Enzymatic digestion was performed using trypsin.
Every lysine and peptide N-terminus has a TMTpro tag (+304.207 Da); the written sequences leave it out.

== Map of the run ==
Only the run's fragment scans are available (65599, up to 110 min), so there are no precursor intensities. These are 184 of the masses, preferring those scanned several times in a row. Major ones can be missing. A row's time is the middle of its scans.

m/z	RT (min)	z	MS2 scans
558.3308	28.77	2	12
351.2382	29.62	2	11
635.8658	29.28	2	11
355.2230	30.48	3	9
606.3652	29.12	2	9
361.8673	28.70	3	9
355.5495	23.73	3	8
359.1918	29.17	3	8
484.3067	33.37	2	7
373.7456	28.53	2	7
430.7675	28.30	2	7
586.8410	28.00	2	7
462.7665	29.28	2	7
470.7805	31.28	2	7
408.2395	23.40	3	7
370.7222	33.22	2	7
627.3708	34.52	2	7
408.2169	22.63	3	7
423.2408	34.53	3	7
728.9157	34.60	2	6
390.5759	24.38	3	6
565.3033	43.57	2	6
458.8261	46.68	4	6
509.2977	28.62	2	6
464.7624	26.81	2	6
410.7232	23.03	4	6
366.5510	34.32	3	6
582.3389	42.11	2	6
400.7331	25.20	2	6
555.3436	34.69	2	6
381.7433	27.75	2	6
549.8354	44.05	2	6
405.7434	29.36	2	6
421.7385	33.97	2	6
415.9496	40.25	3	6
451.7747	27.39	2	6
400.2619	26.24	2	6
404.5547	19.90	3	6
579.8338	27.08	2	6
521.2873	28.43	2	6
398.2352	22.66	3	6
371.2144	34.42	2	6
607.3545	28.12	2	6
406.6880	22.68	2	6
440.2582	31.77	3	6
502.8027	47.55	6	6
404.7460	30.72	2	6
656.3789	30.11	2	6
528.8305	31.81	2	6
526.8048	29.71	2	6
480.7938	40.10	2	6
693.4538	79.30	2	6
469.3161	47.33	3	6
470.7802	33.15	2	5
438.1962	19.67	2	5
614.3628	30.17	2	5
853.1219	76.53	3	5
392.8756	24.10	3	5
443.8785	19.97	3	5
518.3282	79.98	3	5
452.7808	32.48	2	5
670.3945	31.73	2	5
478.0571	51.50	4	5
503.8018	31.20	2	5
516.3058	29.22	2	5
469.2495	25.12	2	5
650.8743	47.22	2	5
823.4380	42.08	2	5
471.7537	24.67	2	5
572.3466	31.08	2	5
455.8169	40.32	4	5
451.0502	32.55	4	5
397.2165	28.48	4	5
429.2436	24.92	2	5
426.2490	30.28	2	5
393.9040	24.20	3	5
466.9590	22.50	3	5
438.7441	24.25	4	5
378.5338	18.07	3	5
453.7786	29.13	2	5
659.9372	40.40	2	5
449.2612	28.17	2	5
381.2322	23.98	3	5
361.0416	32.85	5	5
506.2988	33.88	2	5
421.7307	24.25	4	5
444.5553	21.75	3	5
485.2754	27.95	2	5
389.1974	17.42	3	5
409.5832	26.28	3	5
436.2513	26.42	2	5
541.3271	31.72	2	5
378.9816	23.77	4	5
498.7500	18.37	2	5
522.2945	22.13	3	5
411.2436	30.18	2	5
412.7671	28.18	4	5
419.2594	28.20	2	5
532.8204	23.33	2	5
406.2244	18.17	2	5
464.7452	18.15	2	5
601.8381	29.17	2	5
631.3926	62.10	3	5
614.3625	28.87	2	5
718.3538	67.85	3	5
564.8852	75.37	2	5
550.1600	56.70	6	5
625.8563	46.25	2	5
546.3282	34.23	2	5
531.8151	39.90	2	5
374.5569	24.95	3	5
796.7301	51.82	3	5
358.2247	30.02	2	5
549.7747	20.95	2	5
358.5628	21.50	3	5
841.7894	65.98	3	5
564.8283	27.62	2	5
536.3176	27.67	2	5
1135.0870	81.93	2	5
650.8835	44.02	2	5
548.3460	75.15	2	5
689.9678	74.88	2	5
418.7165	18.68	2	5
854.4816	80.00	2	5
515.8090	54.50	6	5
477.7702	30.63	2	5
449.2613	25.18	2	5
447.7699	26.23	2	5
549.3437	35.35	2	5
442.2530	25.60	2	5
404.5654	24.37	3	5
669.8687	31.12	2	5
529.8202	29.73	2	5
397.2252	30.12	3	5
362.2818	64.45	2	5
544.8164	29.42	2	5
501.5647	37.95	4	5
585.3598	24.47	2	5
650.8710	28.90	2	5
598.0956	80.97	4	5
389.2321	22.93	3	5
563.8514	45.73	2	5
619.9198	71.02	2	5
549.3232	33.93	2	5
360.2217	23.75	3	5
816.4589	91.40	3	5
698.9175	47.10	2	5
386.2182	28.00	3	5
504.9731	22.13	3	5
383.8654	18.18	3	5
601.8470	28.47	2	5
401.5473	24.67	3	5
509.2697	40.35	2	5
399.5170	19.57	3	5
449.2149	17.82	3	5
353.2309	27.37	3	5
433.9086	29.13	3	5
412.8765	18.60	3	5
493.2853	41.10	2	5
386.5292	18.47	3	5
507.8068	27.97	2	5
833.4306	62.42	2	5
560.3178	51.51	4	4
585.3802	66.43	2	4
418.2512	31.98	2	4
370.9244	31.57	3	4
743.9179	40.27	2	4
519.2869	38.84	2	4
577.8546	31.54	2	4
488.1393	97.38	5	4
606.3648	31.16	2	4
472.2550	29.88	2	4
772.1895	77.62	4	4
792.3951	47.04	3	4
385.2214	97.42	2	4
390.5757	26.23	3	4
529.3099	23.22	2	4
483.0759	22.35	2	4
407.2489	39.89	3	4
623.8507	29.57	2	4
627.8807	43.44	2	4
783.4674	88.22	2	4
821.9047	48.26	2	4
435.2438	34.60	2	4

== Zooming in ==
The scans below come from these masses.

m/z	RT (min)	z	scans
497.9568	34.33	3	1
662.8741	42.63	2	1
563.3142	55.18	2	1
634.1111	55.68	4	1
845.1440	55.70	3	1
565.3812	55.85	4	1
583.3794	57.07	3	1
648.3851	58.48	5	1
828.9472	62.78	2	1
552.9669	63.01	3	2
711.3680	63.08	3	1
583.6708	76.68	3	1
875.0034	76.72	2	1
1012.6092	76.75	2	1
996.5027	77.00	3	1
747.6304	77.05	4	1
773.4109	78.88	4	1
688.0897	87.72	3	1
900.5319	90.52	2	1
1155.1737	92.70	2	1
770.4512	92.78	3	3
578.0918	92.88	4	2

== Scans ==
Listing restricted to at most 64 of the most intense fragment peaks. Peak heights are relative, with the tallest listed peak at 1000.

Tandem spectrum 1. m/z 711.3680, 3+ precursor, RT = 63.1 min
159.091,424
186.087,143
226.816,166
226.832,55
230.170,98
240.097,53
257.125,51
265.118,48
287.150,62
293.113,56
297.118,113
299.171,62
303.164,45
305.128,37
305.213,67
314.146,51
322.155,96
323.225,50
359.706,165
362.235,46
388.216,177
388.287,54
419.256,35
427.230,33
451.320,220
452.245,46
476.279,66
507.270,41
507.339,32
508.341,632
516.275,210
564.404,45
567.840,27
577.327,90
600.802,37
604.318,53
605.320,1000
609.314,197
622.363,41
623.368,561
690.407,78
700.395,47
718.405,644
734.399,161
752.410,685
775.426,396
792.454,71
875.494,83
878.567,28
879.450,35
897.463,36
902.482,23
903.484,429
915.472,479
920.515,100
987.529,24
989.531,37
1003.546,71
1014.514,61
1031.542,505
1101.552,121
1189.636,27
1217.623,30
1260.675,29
Peptide call: GGGELGQQWYEDGK
Estimated confidence: near certain
Annotation: y1 451.320 | y2 508.341 | y3 623.368 | y4 752.410 | y5 915.472 | y6 1101.552 | b1 362.235 | b2 419.256 | b3 476.279 | b4 605.320 | b5 718.405 | b6 775.426 | b7 903.484 | b8 1031.542 | b9 1217.623 | y4-H2O 734.399 | y5-H2O 897.463 | b5-H2O 700.395 | b8-NH3 1014.514 | a4 577.327 | a5 690.407 | a7 875.494 | a8 1003.546 | internal GQ 186.087 | internal QQ 257.125 | internal YE-CO 265.118 | internal YE 293.113 | internal LGQ 299.171 | internal GQQ 314.146 | internal LGQQ 427.230 | imm. W 159.091 | cleaved tag 305.213

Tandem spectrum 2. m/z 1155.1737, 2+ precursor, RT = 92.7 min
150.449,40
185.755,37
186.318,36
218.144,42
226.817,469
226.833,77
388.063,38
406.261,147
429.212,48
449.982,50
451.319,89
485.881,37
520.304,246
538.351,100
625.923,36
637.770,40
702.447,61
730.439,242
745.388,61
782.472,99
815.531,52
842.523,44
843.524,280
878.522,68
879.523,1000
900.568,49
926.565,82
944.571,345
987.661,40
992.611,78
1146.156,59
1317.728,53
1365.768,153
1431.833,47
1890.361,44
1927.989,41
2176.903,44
Peptide call: TNPLLTPFELPPFSK
Estimated confidence: near certain
Annotation: y1 451.319 | y2 538.351 | y4 782.472 | y5 879.523 | y6 992.611 | y9 1365.768 | b1 406.261 | b2 520.304 | b4 730.439 | b5 843.524 | b6 944.571 | b9 1317.728 | b6-H2O 926.565 | a4 702.447 | a5 815.531 | p-H2O²⁺ 1146.156 | internal PPFS 429.212

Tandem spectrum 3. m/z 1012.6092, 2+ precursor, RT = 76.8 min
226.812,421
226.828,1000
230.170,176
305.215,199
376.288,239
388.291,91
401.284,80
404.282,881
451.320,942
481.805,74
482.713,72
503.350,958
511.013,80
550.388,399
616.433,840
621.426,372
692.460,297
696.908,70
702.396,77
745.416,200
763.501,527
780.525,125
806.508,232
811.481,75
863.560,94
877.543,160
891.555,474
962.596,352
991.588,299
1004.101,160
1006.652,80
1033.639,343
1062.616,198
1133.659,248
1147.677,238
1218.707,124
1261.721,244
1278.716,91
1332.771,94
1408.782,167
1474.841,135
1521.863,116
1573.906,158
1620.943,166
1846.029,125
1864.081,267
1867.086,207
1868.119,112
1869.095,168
Peptide call: VVLFQAANANAAVK
Estimated confidence: near certain
Annotation: y1 451.320 | y2 550.388 | y3 621.426 | y4 692.460 | y5 806.508 | y6 877.543 | y7 991.588 | y8 1062.616 | y9 1133.659 | y10 1261.721 | y11 1408.782 | y12 1521.863 | y13 1620.943 | b1 404.282 | b2 503.350 | b3 616.433 | b4 763.501 | b5 891.555 | b6 962.596 | b7 1033.639 | b8 1147.677 | b9 1218.707 | b10 1332.771 | b12 1474.841 | b13 1573.906 | a1 376.288 | p-NH3²⁺ 1004.101 | cleaved tag 305.215

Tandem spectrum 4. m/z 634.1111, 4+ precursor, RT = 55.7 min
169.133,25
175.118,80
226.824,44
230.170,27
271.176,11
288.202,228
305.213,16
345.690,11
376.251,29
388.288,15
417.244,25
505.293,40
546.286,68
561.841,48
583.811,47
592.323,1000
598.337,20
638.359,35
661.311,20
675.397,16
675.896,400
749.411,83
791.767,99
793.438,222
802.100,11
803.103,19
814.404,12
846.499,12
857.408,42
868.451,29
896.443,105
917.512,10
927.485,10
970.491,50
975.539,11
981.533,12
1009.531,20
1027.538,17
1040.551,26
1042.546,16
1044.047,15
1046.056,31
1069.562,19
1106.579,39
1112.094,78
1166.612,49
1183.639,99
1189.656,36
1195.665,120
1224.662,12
Peptide call: AEQGKLDPVIGRDEEIR
Estimated confidence: near certain
Annotation: y1 175.118 | y2 288.202 | y3 417.244 | y4 546.286 | y5 661.311 | y10 1183.639 | y10²⁺ 592.323 | b1 376.251 | b2 505.293 | b5²⁺ 561.841 | b7²⁺ 675.896 | b15³⁺ 749.411 | y2-NH3 271.176 | y7-NH3 857.408 | y8-NH3 970.491 | y9-NH3 1069.562 | y10-NH3 1166.612 | y10-NH3²⁺ 583.811 | internal PVIGRD 638.359 | cleaved tag 305.213

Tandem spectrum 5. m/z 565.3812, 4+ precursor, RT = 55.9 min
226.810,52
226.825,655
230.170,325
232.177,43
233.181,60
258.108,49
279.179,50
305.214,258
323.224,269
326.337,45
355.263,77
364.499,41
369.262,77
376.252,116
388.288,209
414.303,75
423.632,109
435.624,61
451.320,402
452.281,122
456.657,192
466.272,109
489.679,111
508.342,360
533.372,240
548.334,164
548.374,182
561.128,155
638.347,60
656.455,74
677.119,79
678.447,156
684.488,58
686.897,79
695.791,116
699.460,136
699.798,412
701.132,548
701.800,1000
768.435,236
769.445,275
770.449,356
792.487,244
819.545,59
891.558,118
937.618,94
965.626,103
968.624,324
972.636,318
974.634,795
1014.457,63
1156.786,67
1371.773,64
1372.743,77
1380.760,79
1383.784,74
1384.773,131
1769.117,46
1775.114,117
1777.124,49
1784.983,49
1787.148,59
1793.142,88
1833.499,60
Peptide call: KVKVVNGLGK
Estimated confidence: very likely
Annotation: y1 451.320 | y2 508.342 | y4 678.447 | y5 792.487 | y6 891.558 | b1²⁺ 369.262 | b3³⁺ 423.632 | b4²⁺ 684.488 | b4³⁺ 456.657 | b5³⁺ 489.679 | b7²⁺ 819.545 | p-NH3⁴⁺ 561.128 | cleaved tag 305.214

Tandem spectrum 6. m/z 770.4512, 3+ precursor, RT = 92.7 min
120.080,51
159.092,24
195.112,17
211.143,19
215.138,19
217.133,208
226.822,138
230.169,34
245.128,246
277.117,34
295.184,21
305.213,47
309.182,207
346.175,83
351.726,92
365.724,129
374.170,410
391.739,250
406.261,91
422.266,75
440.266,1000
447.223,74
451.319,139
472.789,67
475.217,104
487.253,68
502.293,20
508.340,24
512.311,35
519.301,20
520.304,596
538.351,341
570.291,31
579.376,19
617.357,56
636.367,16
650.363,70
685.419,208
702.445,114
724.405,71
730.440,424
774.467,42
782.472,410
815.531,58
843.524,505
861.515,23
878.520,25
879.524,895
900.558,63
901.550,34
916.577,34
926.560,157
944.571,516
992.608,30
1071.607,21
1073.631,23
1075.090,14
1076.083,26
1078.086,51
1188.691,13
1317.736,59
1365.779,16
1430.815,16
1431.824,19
Same neutral mass as scan 2, at another charge and at about the same time. The peaks in common include scan 2's b6, b9, y1, y2, y4, y5, y6 and y9.
Peptide call: TNPLLTPFELPPFSK
Estimated confidence: near certain
Annotation: y1 451.319 | y2 538.351 | y3 685.419 | y4 782.472 | y4²⁺ 391.739 | y5 879.524 | y5²⁺ 440.266 | y6 992.608 | y9 1365.779 | b1 406.261 | b2 520.304 | b3 617.357 | b4 730.440 | b5 843.524 | b6 944.571 | b8 1188.691 | b9 1317.736 | b10 1430.815 | y5-H2O 861.515 | b2-H2O 502.293 | b6-H2O 926.560 | a4 702.445 | a5 815.531 | a6 916.577 | internal PP 195.112 | internal PL 211.143 | internal LT 215.138 | internal PF-CO 217.133 | internal PF 245.128 | internal FE 277.117 | internal TPF 346.175 | internal PFE 374.170 | internal TPFE 475.217 | internal PFEL 487.253 | imm. F 120.080 | cleaved tag 305.213 | b10+i 1431.824

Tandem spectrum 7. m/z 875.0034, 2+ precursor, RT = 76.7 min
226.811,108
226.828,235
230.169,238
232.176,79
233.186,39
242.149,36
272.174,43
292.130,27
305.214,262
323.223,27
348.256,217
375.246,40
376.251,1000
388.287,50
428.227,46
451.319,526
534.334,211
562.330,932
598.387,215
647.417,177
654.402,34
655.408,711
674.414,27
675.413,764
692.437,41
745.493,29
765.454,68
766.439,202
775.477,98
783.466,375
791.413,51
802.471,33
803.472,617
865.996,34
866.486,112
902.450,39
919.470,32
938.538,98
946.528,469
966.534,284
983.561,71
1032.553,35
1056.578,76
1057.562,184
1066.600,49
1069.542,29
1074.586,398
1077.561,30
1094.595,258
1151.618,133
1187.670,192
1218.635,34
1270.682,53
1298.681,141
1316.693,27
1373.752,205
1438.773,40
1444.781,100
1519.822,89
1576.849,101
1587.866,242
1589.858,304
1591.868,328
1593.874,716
Peptide call: AWIQYQGFK
Estimated confidence: near certain
Annotation: y1 451.319 | y2 598.387 | y3 655.408 | y4 783.466 | y5 946.528 | y6 1074.586 | y7 1187.670 | y8 1373.752 | b1 376.251 | b2 562.330 | b3 675.413 | b4 803.472 | b5 966.534 | b6 1094.595 | b7 1151.618 | b8 1298.681 | y4-H2O 765.454 | y4-NH3 766.439 | y6-NH3 1057.562 | b6-NH3 1077.561 | a1 348.256 | a2 534.334 | a3 647.417 | a4 775.477 | a5 938.538 | a6 1066.600 | a8 1270.682 | p-H2O²⁺ 865.996 | p-NH3²⁺ 866.486 | internal IQ 242.149 | internal QY 292.130 | internal WIQ 428.227 | cleaved tag 305.214

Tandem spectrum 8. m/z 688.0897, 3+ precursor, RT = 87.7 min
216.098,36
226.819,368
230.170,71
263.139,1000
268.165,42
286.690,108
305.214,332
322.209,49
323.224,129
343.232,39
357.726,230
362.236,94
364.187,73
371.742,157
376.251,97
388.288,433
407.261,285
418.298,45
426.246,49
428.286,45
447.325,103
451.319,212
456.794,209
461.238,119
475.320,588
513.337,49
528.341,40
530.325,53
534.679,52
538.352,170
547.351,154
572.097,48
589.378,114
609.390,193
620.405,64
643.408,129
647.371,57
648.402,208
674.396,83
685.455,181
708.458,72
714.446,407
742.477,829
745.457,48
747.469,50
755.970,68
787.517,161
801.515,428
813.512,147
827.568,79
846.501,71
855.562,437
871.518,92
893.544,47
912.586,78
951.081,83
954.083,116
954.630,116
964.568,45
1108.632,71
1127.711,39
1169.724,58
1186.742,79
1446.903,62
Peptide call: GLPLGLVTNKPTPF
Estimated confidence: near certain
Annotation: y2 263.139 | y3 364.187 | y4 461.238 | y5 893.544 | y7 1108.632 | b1 362.236 | b2 475.320 | b4 685.455 | b5 742.477 | b6 855.562 | b7 954.630 | b9 1169.724 | b10²⁺ 801.515 | a2 447.325 | a6 827.568 | internal TN 216.098 | internal PLG 268.165 | internal NK 547.351 | internal TNK 648.402 | internal TNKP 745.457 | internal VTNK 747.469 | cleaved tag 305.214

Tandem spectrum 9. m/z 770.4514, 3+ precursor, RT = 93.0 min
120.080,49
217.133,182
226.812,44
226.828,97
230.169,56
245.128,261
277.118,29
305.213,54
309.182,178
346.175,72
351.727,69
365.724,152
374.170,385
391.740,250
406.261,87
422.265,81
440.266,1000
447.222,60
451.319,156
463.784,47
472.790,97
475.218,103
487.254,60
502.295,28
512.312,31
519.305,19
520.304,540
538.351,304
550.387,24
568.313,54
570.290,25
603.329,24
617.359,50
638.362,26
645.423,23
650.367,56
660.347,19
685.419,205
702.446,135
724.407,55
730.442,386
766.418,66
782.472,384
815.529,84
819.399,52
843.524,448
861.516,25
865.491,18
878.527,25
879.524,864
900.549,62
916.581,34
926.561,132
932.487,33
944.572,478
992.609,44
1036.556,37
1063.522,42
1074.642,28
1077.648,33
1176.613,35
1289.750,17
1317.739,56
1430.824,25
The same neutral mass as scan 2, at another charge and at about the same time. Recurring here: scan 2's b5, b6, b9, y1, y2, y4, y5 and y6.
Peptide call: TNPLLTPFELPPFSK
Estimated confidence: near certain
Annotation: y1 451.319 | y2 538.351 | y3 685.419 | y4 782.472 | y4²⁺ 391.740 | y5 879.524 | y5²⁺ 440.266 | y6 992.609 | b1 406.261 | b2 520.304 | b3 617.359 | b4 730.442 | b5 843.524 | b6 944.572 | b9 1317.739 | b10 1430.824 | y5-H2O 861.516 | b2-H2O 502.295 | b6-H2O 926.561 | a4 702.446 | a5 815.529 | a6 916.581 | internal PF-CO 217.133 | internal PF 245.128 | internal FE 277.118 | internal TPF 346.175 | internal PFE 374.170 | internal TPFE 475.218 | internal PFEL 487.254 | imm. F 120.080 | cleaved tag 305.213

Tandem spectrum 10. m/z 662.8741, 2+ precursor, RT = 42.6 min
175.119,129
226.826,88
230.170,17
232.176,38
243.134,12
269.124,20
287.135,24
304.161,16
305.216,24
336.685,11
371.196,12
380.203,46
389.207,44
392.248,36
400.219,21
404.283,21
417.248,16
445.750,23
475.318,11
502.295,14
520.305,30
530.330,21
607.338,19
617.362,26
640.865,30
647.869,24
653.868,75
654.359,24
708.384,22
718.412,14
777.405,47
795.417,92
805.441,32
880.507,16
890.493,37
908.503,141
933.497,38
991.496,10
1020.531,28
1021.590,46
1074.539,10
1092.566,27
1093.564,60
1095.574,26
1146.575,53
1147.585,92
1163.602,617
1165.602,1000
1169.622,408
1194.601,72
Peptide call: SQSTSLIER
Estimated confidence: near certain
Annotation: y1 175.119 | y2 304.161 | y3 417.248 | y4 530.330 | y5 617.362 | y6 718.412 | y7 805.441 | y8 933.497 | b1 392.248 | b2 520.305 | b3 607.338 | b4 708.384 | b5 795.417 | b6 908.503 | b7 1021.590 | y2-NH3 287.135 | y3-NH3 400.219 | b2-H2O 502.295 | b5-H2O 777.405 | b6-H2O 890.493 | a6 880.507 | p-H2O²⁺ 653.868 | p-NH3²⁺ 654.359 | cleaved tag 305.216

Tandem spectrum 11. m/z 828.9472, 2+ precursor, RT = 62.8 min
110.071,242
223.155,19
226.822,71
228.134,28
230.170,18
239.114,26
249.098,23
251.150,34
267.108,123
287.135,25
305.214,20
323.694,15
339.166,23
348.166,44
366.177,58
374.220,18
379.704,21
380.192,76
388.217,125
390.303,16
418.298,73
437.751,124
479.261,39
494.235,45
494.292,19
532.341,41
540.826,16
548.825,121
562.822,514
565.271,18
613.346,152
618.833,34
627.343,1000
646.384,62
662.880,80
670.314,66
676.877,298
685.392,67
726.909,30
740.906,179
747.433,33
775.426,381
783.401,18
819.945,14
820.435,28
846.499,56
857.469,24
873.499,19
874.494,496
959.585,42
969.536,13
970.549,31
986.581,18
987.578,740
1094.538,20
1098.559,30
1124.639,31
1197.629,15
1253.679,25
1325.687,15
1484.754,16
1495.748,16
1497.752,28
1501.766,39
Peptide call: LNNEVLHEVQAS
Estimated confidence: near certain
Annotation: y6 670.314 | y7 783.401 | b1 418.298 | b2 532.341 | b3 646.384 | b4 775.426 | b5 874.494 | b6 987.578 | b7 1124.639 | b7²⁺ 562.822 | b8 1253.679 | b8²⁺ 627.343 | b9²⁺ 676.877 | b10²⁺ 740.906 | y3-H2O 287.135 | b5-NH3 857.469 | b6-NH3 970.549 | b8-NH3²⁺ 618.833 | a1 390.303 | a4 747.433 | a5 846.499 | a6 959.585 | p-H2O²⁺ 819.945 | p-NH3²⁺ 820.435 | internal LH-CO 223.155 | internal VQ 228.134 | internal HE-CO 239.114 | internal HE-H2O 249.098 | internal LH 251.150 | internal HE 267.108 | internal HEV-H2O 348.166 | internal HEV 366.177 | internal LHE 380.192 | internal EVLH 479.261 | internal HEVQ 494.235 | imm. H 110.071 | cleaved tag 305.214

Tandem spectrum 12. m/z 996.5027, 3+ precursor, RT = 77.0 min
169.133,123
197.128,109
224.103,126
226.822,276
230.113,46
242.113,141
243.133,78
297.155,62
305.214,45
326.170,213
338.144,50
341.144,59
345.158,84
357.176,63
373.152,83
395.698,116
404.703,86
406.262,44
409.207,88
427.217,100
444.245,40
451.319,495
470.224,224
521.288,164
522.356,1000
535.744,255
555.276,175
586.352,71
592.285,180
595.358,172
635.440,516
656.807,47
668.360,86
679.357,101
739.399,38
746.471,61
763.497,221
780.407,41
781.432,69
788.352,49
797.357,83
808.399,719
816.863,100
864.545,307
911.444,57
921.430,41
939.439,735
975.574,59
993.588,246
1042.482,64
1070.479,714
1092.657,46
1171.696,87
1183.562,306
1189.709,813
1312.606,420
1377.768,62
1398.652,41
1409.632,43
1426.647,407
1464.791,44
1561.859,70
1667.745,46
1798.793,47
Peptide call: TDGTEMMLENPSGMPVETQIAK
Estimated confidence: near certain
Annotation: y1 451.319 | y2 522.356 | y3 635.440 | y4 763.497 | y5 864.545 | y6 993.588 | y7 1092.657 | y8 1189.709 | y8²⁺ 595.358 | y10 1377.768 | y11 1464.791 | y12 1561.859 | y12²⁺ 781.432 | b1 406.262 | b2 521.288 | b4 679.357 | b5 808.399 | b6 939.439 | b7 1070.479 | b8 1183.562 | b9 1312.606 | b10 1426.647 | b13 1667.745 | b14 1798.793 | y4-NH3 746.471 | y6-H2O 975.574 | y8-H2O 1171.696 | y8-H2O²⁺ 586.352 | b6-H2O 921.430 | b10-NH3 1409.632 | a5 780.407 | a6 911.444 | a7 1042.482 | a10 1398.652 | internal PV-CO 169.133 | internal PV 197.128 | internal PSG-H2O 224.103 | internal TQ 230.113 | internal PSG 242.113 | internal LE 243.133 | internal PVE 326.170 | internal ENP 341.144 | internal LEN 357.176 | internal PSGM 373.152 | internal PVET 427.217 | internal PVETQ 555.276 | internal PVETQI 668.360 | cleaved tag 305.214

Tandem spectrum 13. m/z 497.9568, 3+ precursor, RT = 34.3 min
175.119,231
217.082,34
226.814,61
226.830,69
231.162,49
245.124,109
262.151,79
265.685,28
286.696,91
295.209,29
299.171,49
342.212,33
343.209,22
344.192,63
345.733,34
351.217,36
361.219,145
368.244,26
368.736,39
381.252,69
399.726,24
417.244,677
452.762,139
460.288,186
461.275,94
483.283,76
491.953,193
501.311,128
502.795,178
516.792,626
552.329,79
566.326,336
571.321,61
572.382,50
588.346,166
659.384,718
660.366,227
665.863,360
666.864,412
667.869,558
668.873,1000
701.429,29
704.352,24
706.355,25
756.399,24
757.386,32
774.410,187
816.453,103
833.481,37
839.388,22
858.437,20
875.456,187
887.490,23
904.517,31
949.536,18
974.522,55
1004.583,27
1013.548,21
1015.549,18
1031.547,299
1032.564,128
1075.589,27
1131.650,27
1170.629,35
Peptide call: RGVTDAQVVSR
Estimated confidence: near certain
Annotation: y1 175.119 | y2 262.151 | y3 361.219 | y4 460.288 | y5 588.346 | y6 659.384 | y7 774.410 | y8 875.456 | y9 974.522 | y10 1031.547 | b1²⁺ 231.162 | b5 833.481 | b5²⁺ 417.244 | b6 904.517 | b6²⁺ 452.762 | b7²⁺ 516.792 | b8 1131.650 | b8²⁺ 566.326 | y2-NH3 245.124 | y3-H2O 343.209 | y3-NH3 344.192 | y5-NH3 571.321 | y7-H2O 756.399 | y7-NH3 757.386 | y8-NH3 858.437 | b2-NH3 501.311 | b4-NH3 701.429 | b4-NH3²⁺ 351.217 | b5-NH3 816.453 | b6-NH3 887.490 | b7-NH3 1015.549 | p-H2O³⁺ 491.953 | internal TD 217.082 | internal AQV 299.171

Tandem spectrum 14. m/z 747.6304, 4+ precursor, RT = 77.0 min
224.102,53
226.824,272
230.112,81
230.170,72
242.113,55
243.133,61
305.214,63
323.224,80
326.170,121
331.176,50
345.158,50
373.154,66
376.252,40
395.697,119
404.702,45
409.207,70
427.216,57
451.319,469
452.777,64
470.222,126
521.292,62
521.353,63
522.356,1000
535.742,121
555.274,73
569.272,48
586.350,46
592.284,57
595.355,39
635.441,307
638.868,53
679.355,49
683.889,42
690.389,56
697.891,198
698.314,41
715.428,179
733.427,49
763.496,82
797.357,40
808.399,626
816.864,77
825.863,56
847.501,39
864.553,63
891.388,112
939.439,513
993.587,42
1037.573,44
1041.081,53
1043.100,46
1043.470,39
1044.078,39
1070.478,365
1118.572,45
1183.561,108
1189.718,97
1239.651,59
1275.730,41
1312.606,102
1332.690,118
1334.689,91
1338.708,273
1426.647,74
Same neutral mass as scan 12, at another charge and at about the same time. Recurring here: that scan's y1, y2, y3, y4, y5, y6, y8 and y8²⁺.
Peptide call: TDGTEMMLENPSGMPVETQIAK
Estimated confidence: near certain
Annotation: y1 451.319 | y2 522.356 | y3 635.441 | y4 763.496 | y5 864.553 | y6 993.587 | y8 1189.718 | y8²⁺ 595.355 | b2 521.292 | b4 679.355 | b5 808.399 | b6 939.439 | b7 1070.478 | b8 1183.561 | b9 1312.606 | b10 1426.647 | y8-H2O²⁺ 586.350 | internal PSG-H2O 224.102 | internal TQ 230.112 | internal PSG 242.113 | internal LE 243.133 | internal PVE 326.170 | internal PSGM 373.154 | internal PVET 427.216 | internal PVETQ 555.274 | internal PSGMPV 569.272 | cleaved tag 305.214

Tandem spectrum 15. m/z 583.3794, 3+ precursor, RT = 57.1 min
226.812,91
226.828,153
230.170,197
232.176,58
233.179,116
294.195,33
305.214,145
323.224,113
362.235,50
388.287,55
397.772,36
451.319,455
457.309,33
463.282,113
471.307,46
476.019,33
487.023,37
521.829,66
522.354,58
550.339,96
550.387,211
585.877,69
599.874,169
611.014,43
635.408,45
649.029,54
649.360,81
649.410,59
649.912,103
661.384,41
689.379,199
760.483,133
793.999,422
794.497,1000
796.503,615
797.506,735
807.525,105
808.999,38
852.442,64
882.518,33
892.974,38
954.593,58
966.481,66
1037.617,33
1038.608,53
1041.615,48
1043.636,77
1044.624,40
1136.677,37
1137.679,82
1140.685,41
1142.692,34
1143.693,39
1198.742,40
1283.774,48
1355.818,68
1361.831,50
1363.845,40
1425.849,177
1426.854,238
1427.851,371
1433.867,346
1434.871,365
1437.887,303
Peptide call: GKFTGVVK
Estimated confidence: near certain
Annotation: y1 451.319 | y2 550.387 | y5 807.525 | y6 954.593 | b1 362.235 | b2²⁺ 397.772 | b3²⁺ 471.307 | b4²⁺ 521.829 | b5²⁺ 550.339 | b6 1198.742 | b6²⁺ 599.874 | b7²⁺ 649.410 | cleaved tag 305.214

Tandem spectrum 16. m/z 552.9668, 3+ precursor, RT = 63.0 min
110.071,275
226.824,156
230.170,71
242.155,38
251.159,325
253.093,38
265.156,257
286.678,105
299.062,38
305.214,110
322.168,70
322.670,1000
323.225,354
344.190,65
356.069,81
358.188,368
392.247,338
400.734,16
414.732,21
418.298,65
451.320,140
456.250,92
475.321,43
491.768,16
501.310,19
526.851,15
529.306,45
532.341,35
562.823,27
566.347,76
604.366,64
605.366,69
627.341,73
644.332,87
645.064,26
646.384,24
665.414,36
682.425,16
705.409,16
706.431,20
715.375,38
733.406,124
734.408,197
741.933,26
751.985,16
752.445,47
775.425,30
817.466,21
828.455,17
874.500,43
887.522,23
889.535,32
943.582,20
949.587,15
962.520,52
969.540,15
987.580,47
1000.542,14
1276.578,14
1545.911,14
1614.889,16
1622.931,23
Same neutral mass as scan 11, at another charge and at about the same time. The peaks in common include scan 11's b1, b2, b3, b4, b5, b6, b7²⁺ and b8²⁺.
Peptide call: LNNEVLHEVQAS
Estimated confidence: very likely
Annotation: b1 418.298 | b2 532.341 | b3 646.384 | b4 775.425 | b5 874.500 | b6 987.580 | b7²⁺ 562.823 | b8²⁺ 627.341 | imm. H 110.071 | cleaved tag 305.214

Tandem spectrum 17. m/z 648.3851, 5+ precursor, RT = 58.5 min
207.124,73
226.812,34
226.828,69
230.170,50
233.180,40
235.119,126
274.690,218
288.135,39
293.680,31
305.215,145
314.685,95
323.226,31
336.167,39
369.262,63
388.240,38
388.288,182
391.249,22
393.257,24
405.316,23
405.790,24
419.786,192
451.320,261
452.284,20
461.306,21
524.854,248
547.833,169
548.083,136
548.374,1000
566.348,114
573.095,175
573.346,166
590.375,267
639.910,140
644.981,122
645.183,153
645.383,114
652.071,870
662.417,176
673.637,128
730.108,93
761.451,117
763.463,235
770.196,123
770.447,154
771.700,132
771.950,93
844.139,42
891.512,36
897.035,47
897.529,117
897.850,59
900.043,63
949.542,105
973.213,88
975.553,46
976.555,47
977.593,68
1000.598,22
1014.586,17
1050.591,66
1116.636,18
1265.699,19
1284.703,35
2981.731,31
Peptide call: KTPIMVNEKPHTWTNPK
Estimated confidence: near certain
Annotation: y1 451.320 | y2 548.374 | y2²⁺ 274.690 | y3 662.417 | y4 763.463 | y5 949.542 | y6 1050.591 | y8 1284.703 | b1²⁺ 369.262 | b2²⁺ 419.786 | b4²⁺ 524.854 | b5²⁺ 590.375 | b6²⁺ 639.910 | b8²⁺ 761.451 | b9³⁺ 652.071 | b11³⁺ 730.108 | y3-NH3 645.383 | p-NH3⁵⁺ 644.981 | internal PH-CO 207.124 | internal PH 235.119 | internal TW 288.135 | internal PHT 336.167 | cleaved tag 305.215 | p-NH3⁵⁺+i 645.183

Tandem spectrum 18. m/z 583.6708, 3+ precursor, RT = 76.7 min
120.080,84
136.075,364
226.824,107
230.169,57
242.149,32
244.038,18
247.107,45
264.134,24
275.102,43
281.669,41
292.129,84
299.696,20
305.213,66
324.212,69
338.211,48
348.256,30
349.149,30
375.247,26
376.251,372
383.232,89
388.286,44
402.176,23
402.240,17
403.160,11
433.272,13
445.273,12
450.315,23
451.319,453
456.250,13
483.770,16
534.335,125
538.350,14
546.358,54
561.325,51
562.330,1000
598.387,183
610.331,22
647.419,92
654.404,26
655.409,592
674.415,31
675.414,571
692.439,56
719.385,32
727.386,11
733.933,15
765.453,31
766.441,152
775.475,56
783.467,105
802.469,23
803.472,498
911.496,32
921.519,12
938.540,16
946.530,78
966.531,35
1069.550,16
Same neutral mass as scan 7, in a different charge state and at about the same time. The peaks in common include scan 7's b3, b4, b5, y1, y2, y3, y4 and y5.
Peptide call: AWIQYQGFK
Estimated confidence: near certain
Annotation: y1 451.319 | y2 598.387 | y2²⁺ 299.696 | y3 655.409 | y4 783.467 | y5 946.530 | b1 376.251 | b2 562.330 | b3 675.414 | b4 803.472 | b5 966.531 | y4-H2O 765.453 | y4-NH3 766.441 | a1 348.256 | a2 534.335 | a3 647.419 | a4 775.475 | a5 938.540 | internal IQ 242.149 | internal QY-CO 264.134 | internal QY 292.129 | internal YQG 349.149 | imm. F 120.080 | imm. Y 136.075 | cleaved tag 305.213

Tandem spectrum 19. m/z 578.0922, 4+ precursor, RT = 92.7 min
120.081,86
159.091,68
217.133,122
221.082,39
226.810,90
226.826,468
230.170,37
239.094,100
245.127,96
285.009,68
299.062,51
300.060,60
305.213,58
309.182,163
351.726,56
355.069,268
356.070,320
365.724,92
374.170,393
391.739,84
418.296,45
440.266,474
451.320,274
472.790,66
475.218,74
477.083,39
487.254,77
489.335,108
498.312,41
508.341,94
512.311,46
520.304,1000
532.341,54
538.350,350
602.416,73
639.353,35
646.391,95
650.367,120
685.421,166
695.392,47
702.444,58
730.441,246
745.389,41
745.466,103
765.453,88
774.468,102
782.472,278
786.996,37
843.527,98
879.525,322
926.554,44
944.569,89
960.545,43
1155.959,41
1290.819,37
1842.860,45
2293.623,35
Same neutral mass as scan 2, at another charge and at about the same time. Recurring here: that scan's b2, b4, b5, b6, y1, y2, y4 and y5.
Peptide call: TNPLLTPFELPPFSK
Estimated confidence: near certain
Annotation: y1 451.320 | y2 538.350 | y3 685.421 | y4 782.472 | y4²⁺ 391.739 | y5 879.525 | y5²⁺ 440.266 | b2 520.304 | b4 730.441 | b5 843.527 | b6 944.569 | y4-NH3 765.453 | b6-H2O 926.554 | a4 702.444 | internal PF-CO 217.133 | internal PF 245.127 | internal PFE 374.170 | internal TPFE 475.218 | internal PFEL 487.254 | imm. F 120.081 | cleaved tag 305.213

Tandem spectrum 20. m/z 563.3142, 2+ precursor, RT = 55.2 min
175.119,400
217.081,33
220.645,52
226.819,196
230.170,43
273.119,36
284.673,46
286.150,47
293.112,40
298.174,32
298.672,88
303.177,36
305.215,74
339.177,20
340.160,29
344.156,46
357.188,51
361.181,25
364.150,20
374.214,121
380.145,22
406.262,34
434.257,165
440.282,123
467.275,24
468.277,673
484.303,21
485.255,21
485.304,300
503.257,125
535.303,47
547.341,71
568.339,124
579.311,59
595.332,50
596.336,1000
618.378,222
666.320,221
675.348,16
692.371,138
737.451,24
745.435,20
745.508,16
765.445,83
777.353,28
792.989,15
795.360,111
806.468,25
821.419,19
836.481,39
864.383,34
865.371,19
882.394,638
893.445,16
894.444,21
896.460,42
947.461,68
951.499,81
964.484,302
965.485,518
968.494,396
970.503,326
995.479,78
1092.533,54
Peptide call: ELAFADR
Estimated confidence: very likely
Annotation: y1 175.119 | y3 361.181 | y6 692.371 | b1 434.257 | b2 547.341 | b3 618.378 | b4 765.445 | b5 836.481 | y2-NH3 273.119 | y3-NH3 344.156 | y6-NH3 675.348 | a1 406.262 | a4 737.451 | cleaved tag 305.215

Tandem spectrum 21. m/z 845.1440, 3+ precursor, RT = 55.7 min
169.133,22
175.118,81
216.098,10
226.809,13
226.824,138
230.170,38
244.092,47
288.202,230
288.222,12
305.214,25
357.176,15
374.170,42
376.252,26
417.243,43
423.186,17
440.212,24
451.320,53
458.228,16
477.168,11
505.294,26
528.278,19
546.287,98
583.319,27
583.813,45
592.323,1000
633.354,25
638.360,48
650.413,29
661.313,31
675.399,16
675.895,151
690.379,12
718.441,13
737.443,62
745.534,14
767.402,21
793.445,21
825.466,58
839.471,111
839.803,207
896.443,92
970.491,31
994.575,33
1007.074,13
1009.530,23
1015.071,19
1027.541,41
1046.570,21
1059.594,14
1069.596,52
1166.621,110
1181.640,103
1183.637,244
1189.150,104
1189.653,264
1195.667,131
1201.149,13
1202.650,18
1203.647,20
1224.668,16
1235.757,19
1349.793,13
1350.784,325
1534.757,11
Same neutral mass as scan 4, at another charge and at about the same time. Recurring here: scan 4's b7²⁺, y1, y2, y3, y4, y5, y10 and y10²⁺.
Peptide call: AEQGKLDPVIGRDEEIR
Estimated confidence: near certain
Annotation: y1 175.118 | y2 288.202 | y3 417.243 | y4 546.287 | y5 661.313 | y10 1183.637 | y10²⁺ 592.323 | y15²⁺ 1015.071 | b1 376.252 | b2 505.294 | b3 633.354 | b4 690.379 | b6 1235.757 | b7 1350.784 | b7²⁺ 675.895 | b13²⁺ 994.575 | y4-H2O 528.278 | y8-NH3 970.491 | y10-NH3 1166.621 | y10-H2O²⁺ 583.319 | y10-NH3²⁺ 583.813 | p-NH3³⁺ 839.471 | internal PVIGRD 638.360 | internal GKLD 718.441 | cleaved tag 305.214 | p-NH3³⁺+i 839.803

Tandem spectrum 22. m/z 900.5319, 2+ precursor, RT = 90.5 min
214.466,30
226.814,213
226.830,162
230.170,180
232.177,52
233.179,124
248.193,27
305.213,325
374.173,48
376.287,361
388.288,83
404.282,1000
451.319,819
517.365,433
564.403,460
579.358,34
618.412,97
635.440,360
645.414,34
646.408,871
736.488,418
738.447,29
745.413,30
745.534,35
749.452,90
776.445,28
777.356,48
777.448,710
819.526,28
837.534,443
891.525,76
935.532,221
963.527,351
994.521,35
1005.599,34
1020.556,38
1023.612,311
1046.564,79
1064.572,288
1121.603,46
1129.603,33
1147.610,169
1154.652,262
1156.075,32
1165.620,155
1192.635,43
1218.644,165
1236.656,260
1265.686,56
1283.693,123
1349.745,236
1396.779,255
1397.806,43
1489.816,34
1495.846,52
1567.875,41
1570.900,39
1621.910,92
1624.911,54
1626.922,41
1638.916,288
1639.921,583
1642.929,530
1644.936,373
Peptide call: VLEMWTTALK
Estimated confidence: near certain
Annotation: y1 451.319 | y2 564.403 | y3 635.440 | y4 736.488 | y5 837.534 | y6 1023.612 | y7 1154.652 | y8 1283.693 | y9 1396.779 | b1 404.282 | b2 517.365 | b3 646.408 | b4 777.448 | b5 963.527 | b6 1064.572 | b7 1165.620 | b8 1236.656 | b9 1349.745 | y5-H2O 819.526 | y6-H2O 1005.599 | y8-H2O 1265.686 | b6-H2O 1046.564 | b7-H2O 1147.610 | b8-H2O 1218.644 | a1 376.287 | a3 618.412 | a4 749.452 | a5 935.532 | p-H2O²⁺ 891.525 | internal LEM 374.173 | cleaved tag 305.213

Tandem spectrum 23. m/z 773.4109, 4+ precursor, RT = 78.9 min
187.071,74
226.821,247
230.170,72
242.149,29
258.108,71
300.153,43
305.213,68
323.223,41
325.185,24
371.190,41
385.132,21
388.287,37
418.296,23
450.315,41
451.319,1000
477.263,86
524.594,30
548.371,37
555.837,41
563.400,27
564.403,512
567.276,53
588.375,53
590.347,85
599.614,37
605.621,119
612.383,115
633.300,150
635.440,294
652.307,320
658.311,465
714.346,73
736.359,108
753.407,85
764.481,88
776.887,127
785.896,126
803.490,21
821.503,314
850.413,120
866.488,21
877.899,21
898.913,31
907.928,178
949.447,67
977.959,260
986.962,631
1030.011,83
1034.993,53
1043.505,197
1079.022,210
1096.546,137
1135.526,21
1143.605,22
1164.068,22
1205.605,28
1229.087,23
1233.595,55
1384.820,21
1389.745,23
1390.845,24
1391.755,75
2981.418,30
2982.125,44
Peptide call: GDLYIDDHHTVEDTGLALGEALK
Estimated confidence: near certain
Annotation: y1 451.319 | y2 564.403 | y3 635.440 | y4 764.481 | y5 821.503 | y9²⁺ 588.375 | b2 477.263 | b3 590.347 | b4 753.407 | b5 866.488 | b7 1096.546 | b8 1233.595 | b10²⁺ 736.359 | b11²⁺ 785.896 | b12²⁺ 850.413 | b12³⁺ 567.276 | b13²⁺ 907.928 | b13³⁺ 605.621 | b15²⁺ 986.962 | b15³⁺ 658.311 | b16²⁺ 1043.505 | b17²⁺ 1079.022 | b19²⁺ 1164.068 | y5-H2O 803.490 | b11-H2O²⁺ 776.887 | b14-H2O²⁺ 949.447 | b15-H2O²⁺ 977.959 | a8 1205.605 | internal GE 187.071 | internal GLA 242.149 | internal GEA 258.108 | internal LGE 300.153 | internal ALGE 371.190 | cleaved tag 305.213

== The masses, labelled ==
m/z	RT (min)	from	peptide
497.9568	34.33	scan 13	RGVTDAQVVSR
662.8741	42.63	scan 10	SQSTSLIER
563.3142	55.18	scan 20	ELAFADR
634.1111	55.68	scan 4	AEQGKLDPVIGRDEEIR
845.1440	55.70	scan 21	AEQGKLDPVIGRDEEIR
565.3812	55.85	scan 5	KVKVVNGLGK
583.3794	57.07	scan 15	GKFTGVVK
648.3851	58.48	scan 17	KTPIMVNEKPHTWTNPK
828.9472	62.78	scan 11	LNNEVLHEVQAS
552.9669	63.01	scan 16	LNNEVLHEVQAS
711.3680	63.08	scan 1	GGGELGQQWYEDGK
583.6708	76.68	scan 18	AWIQYQGFK
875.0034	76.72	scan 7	AWIQYQGFK
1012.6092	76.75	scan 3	VVLFQAANANAAVK
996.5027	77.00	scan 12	TDGTEMMLENPSGMPVETQIAK
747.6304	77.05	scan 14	TDGTEMMLENPSGMPVETQIAK
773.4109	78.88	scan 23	GDLYIDDHHTVEDTGLALGEALK
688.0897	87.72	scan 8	GLPLGLVTNKPTPF
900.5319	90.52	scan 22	VLEMWTTALK
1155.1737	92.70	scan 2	TNPLLTPFELPPFSK
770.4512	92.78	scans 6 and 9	TNPLLTPFELPPFSK
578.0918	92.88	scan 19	TNPLLTPFELPPFSK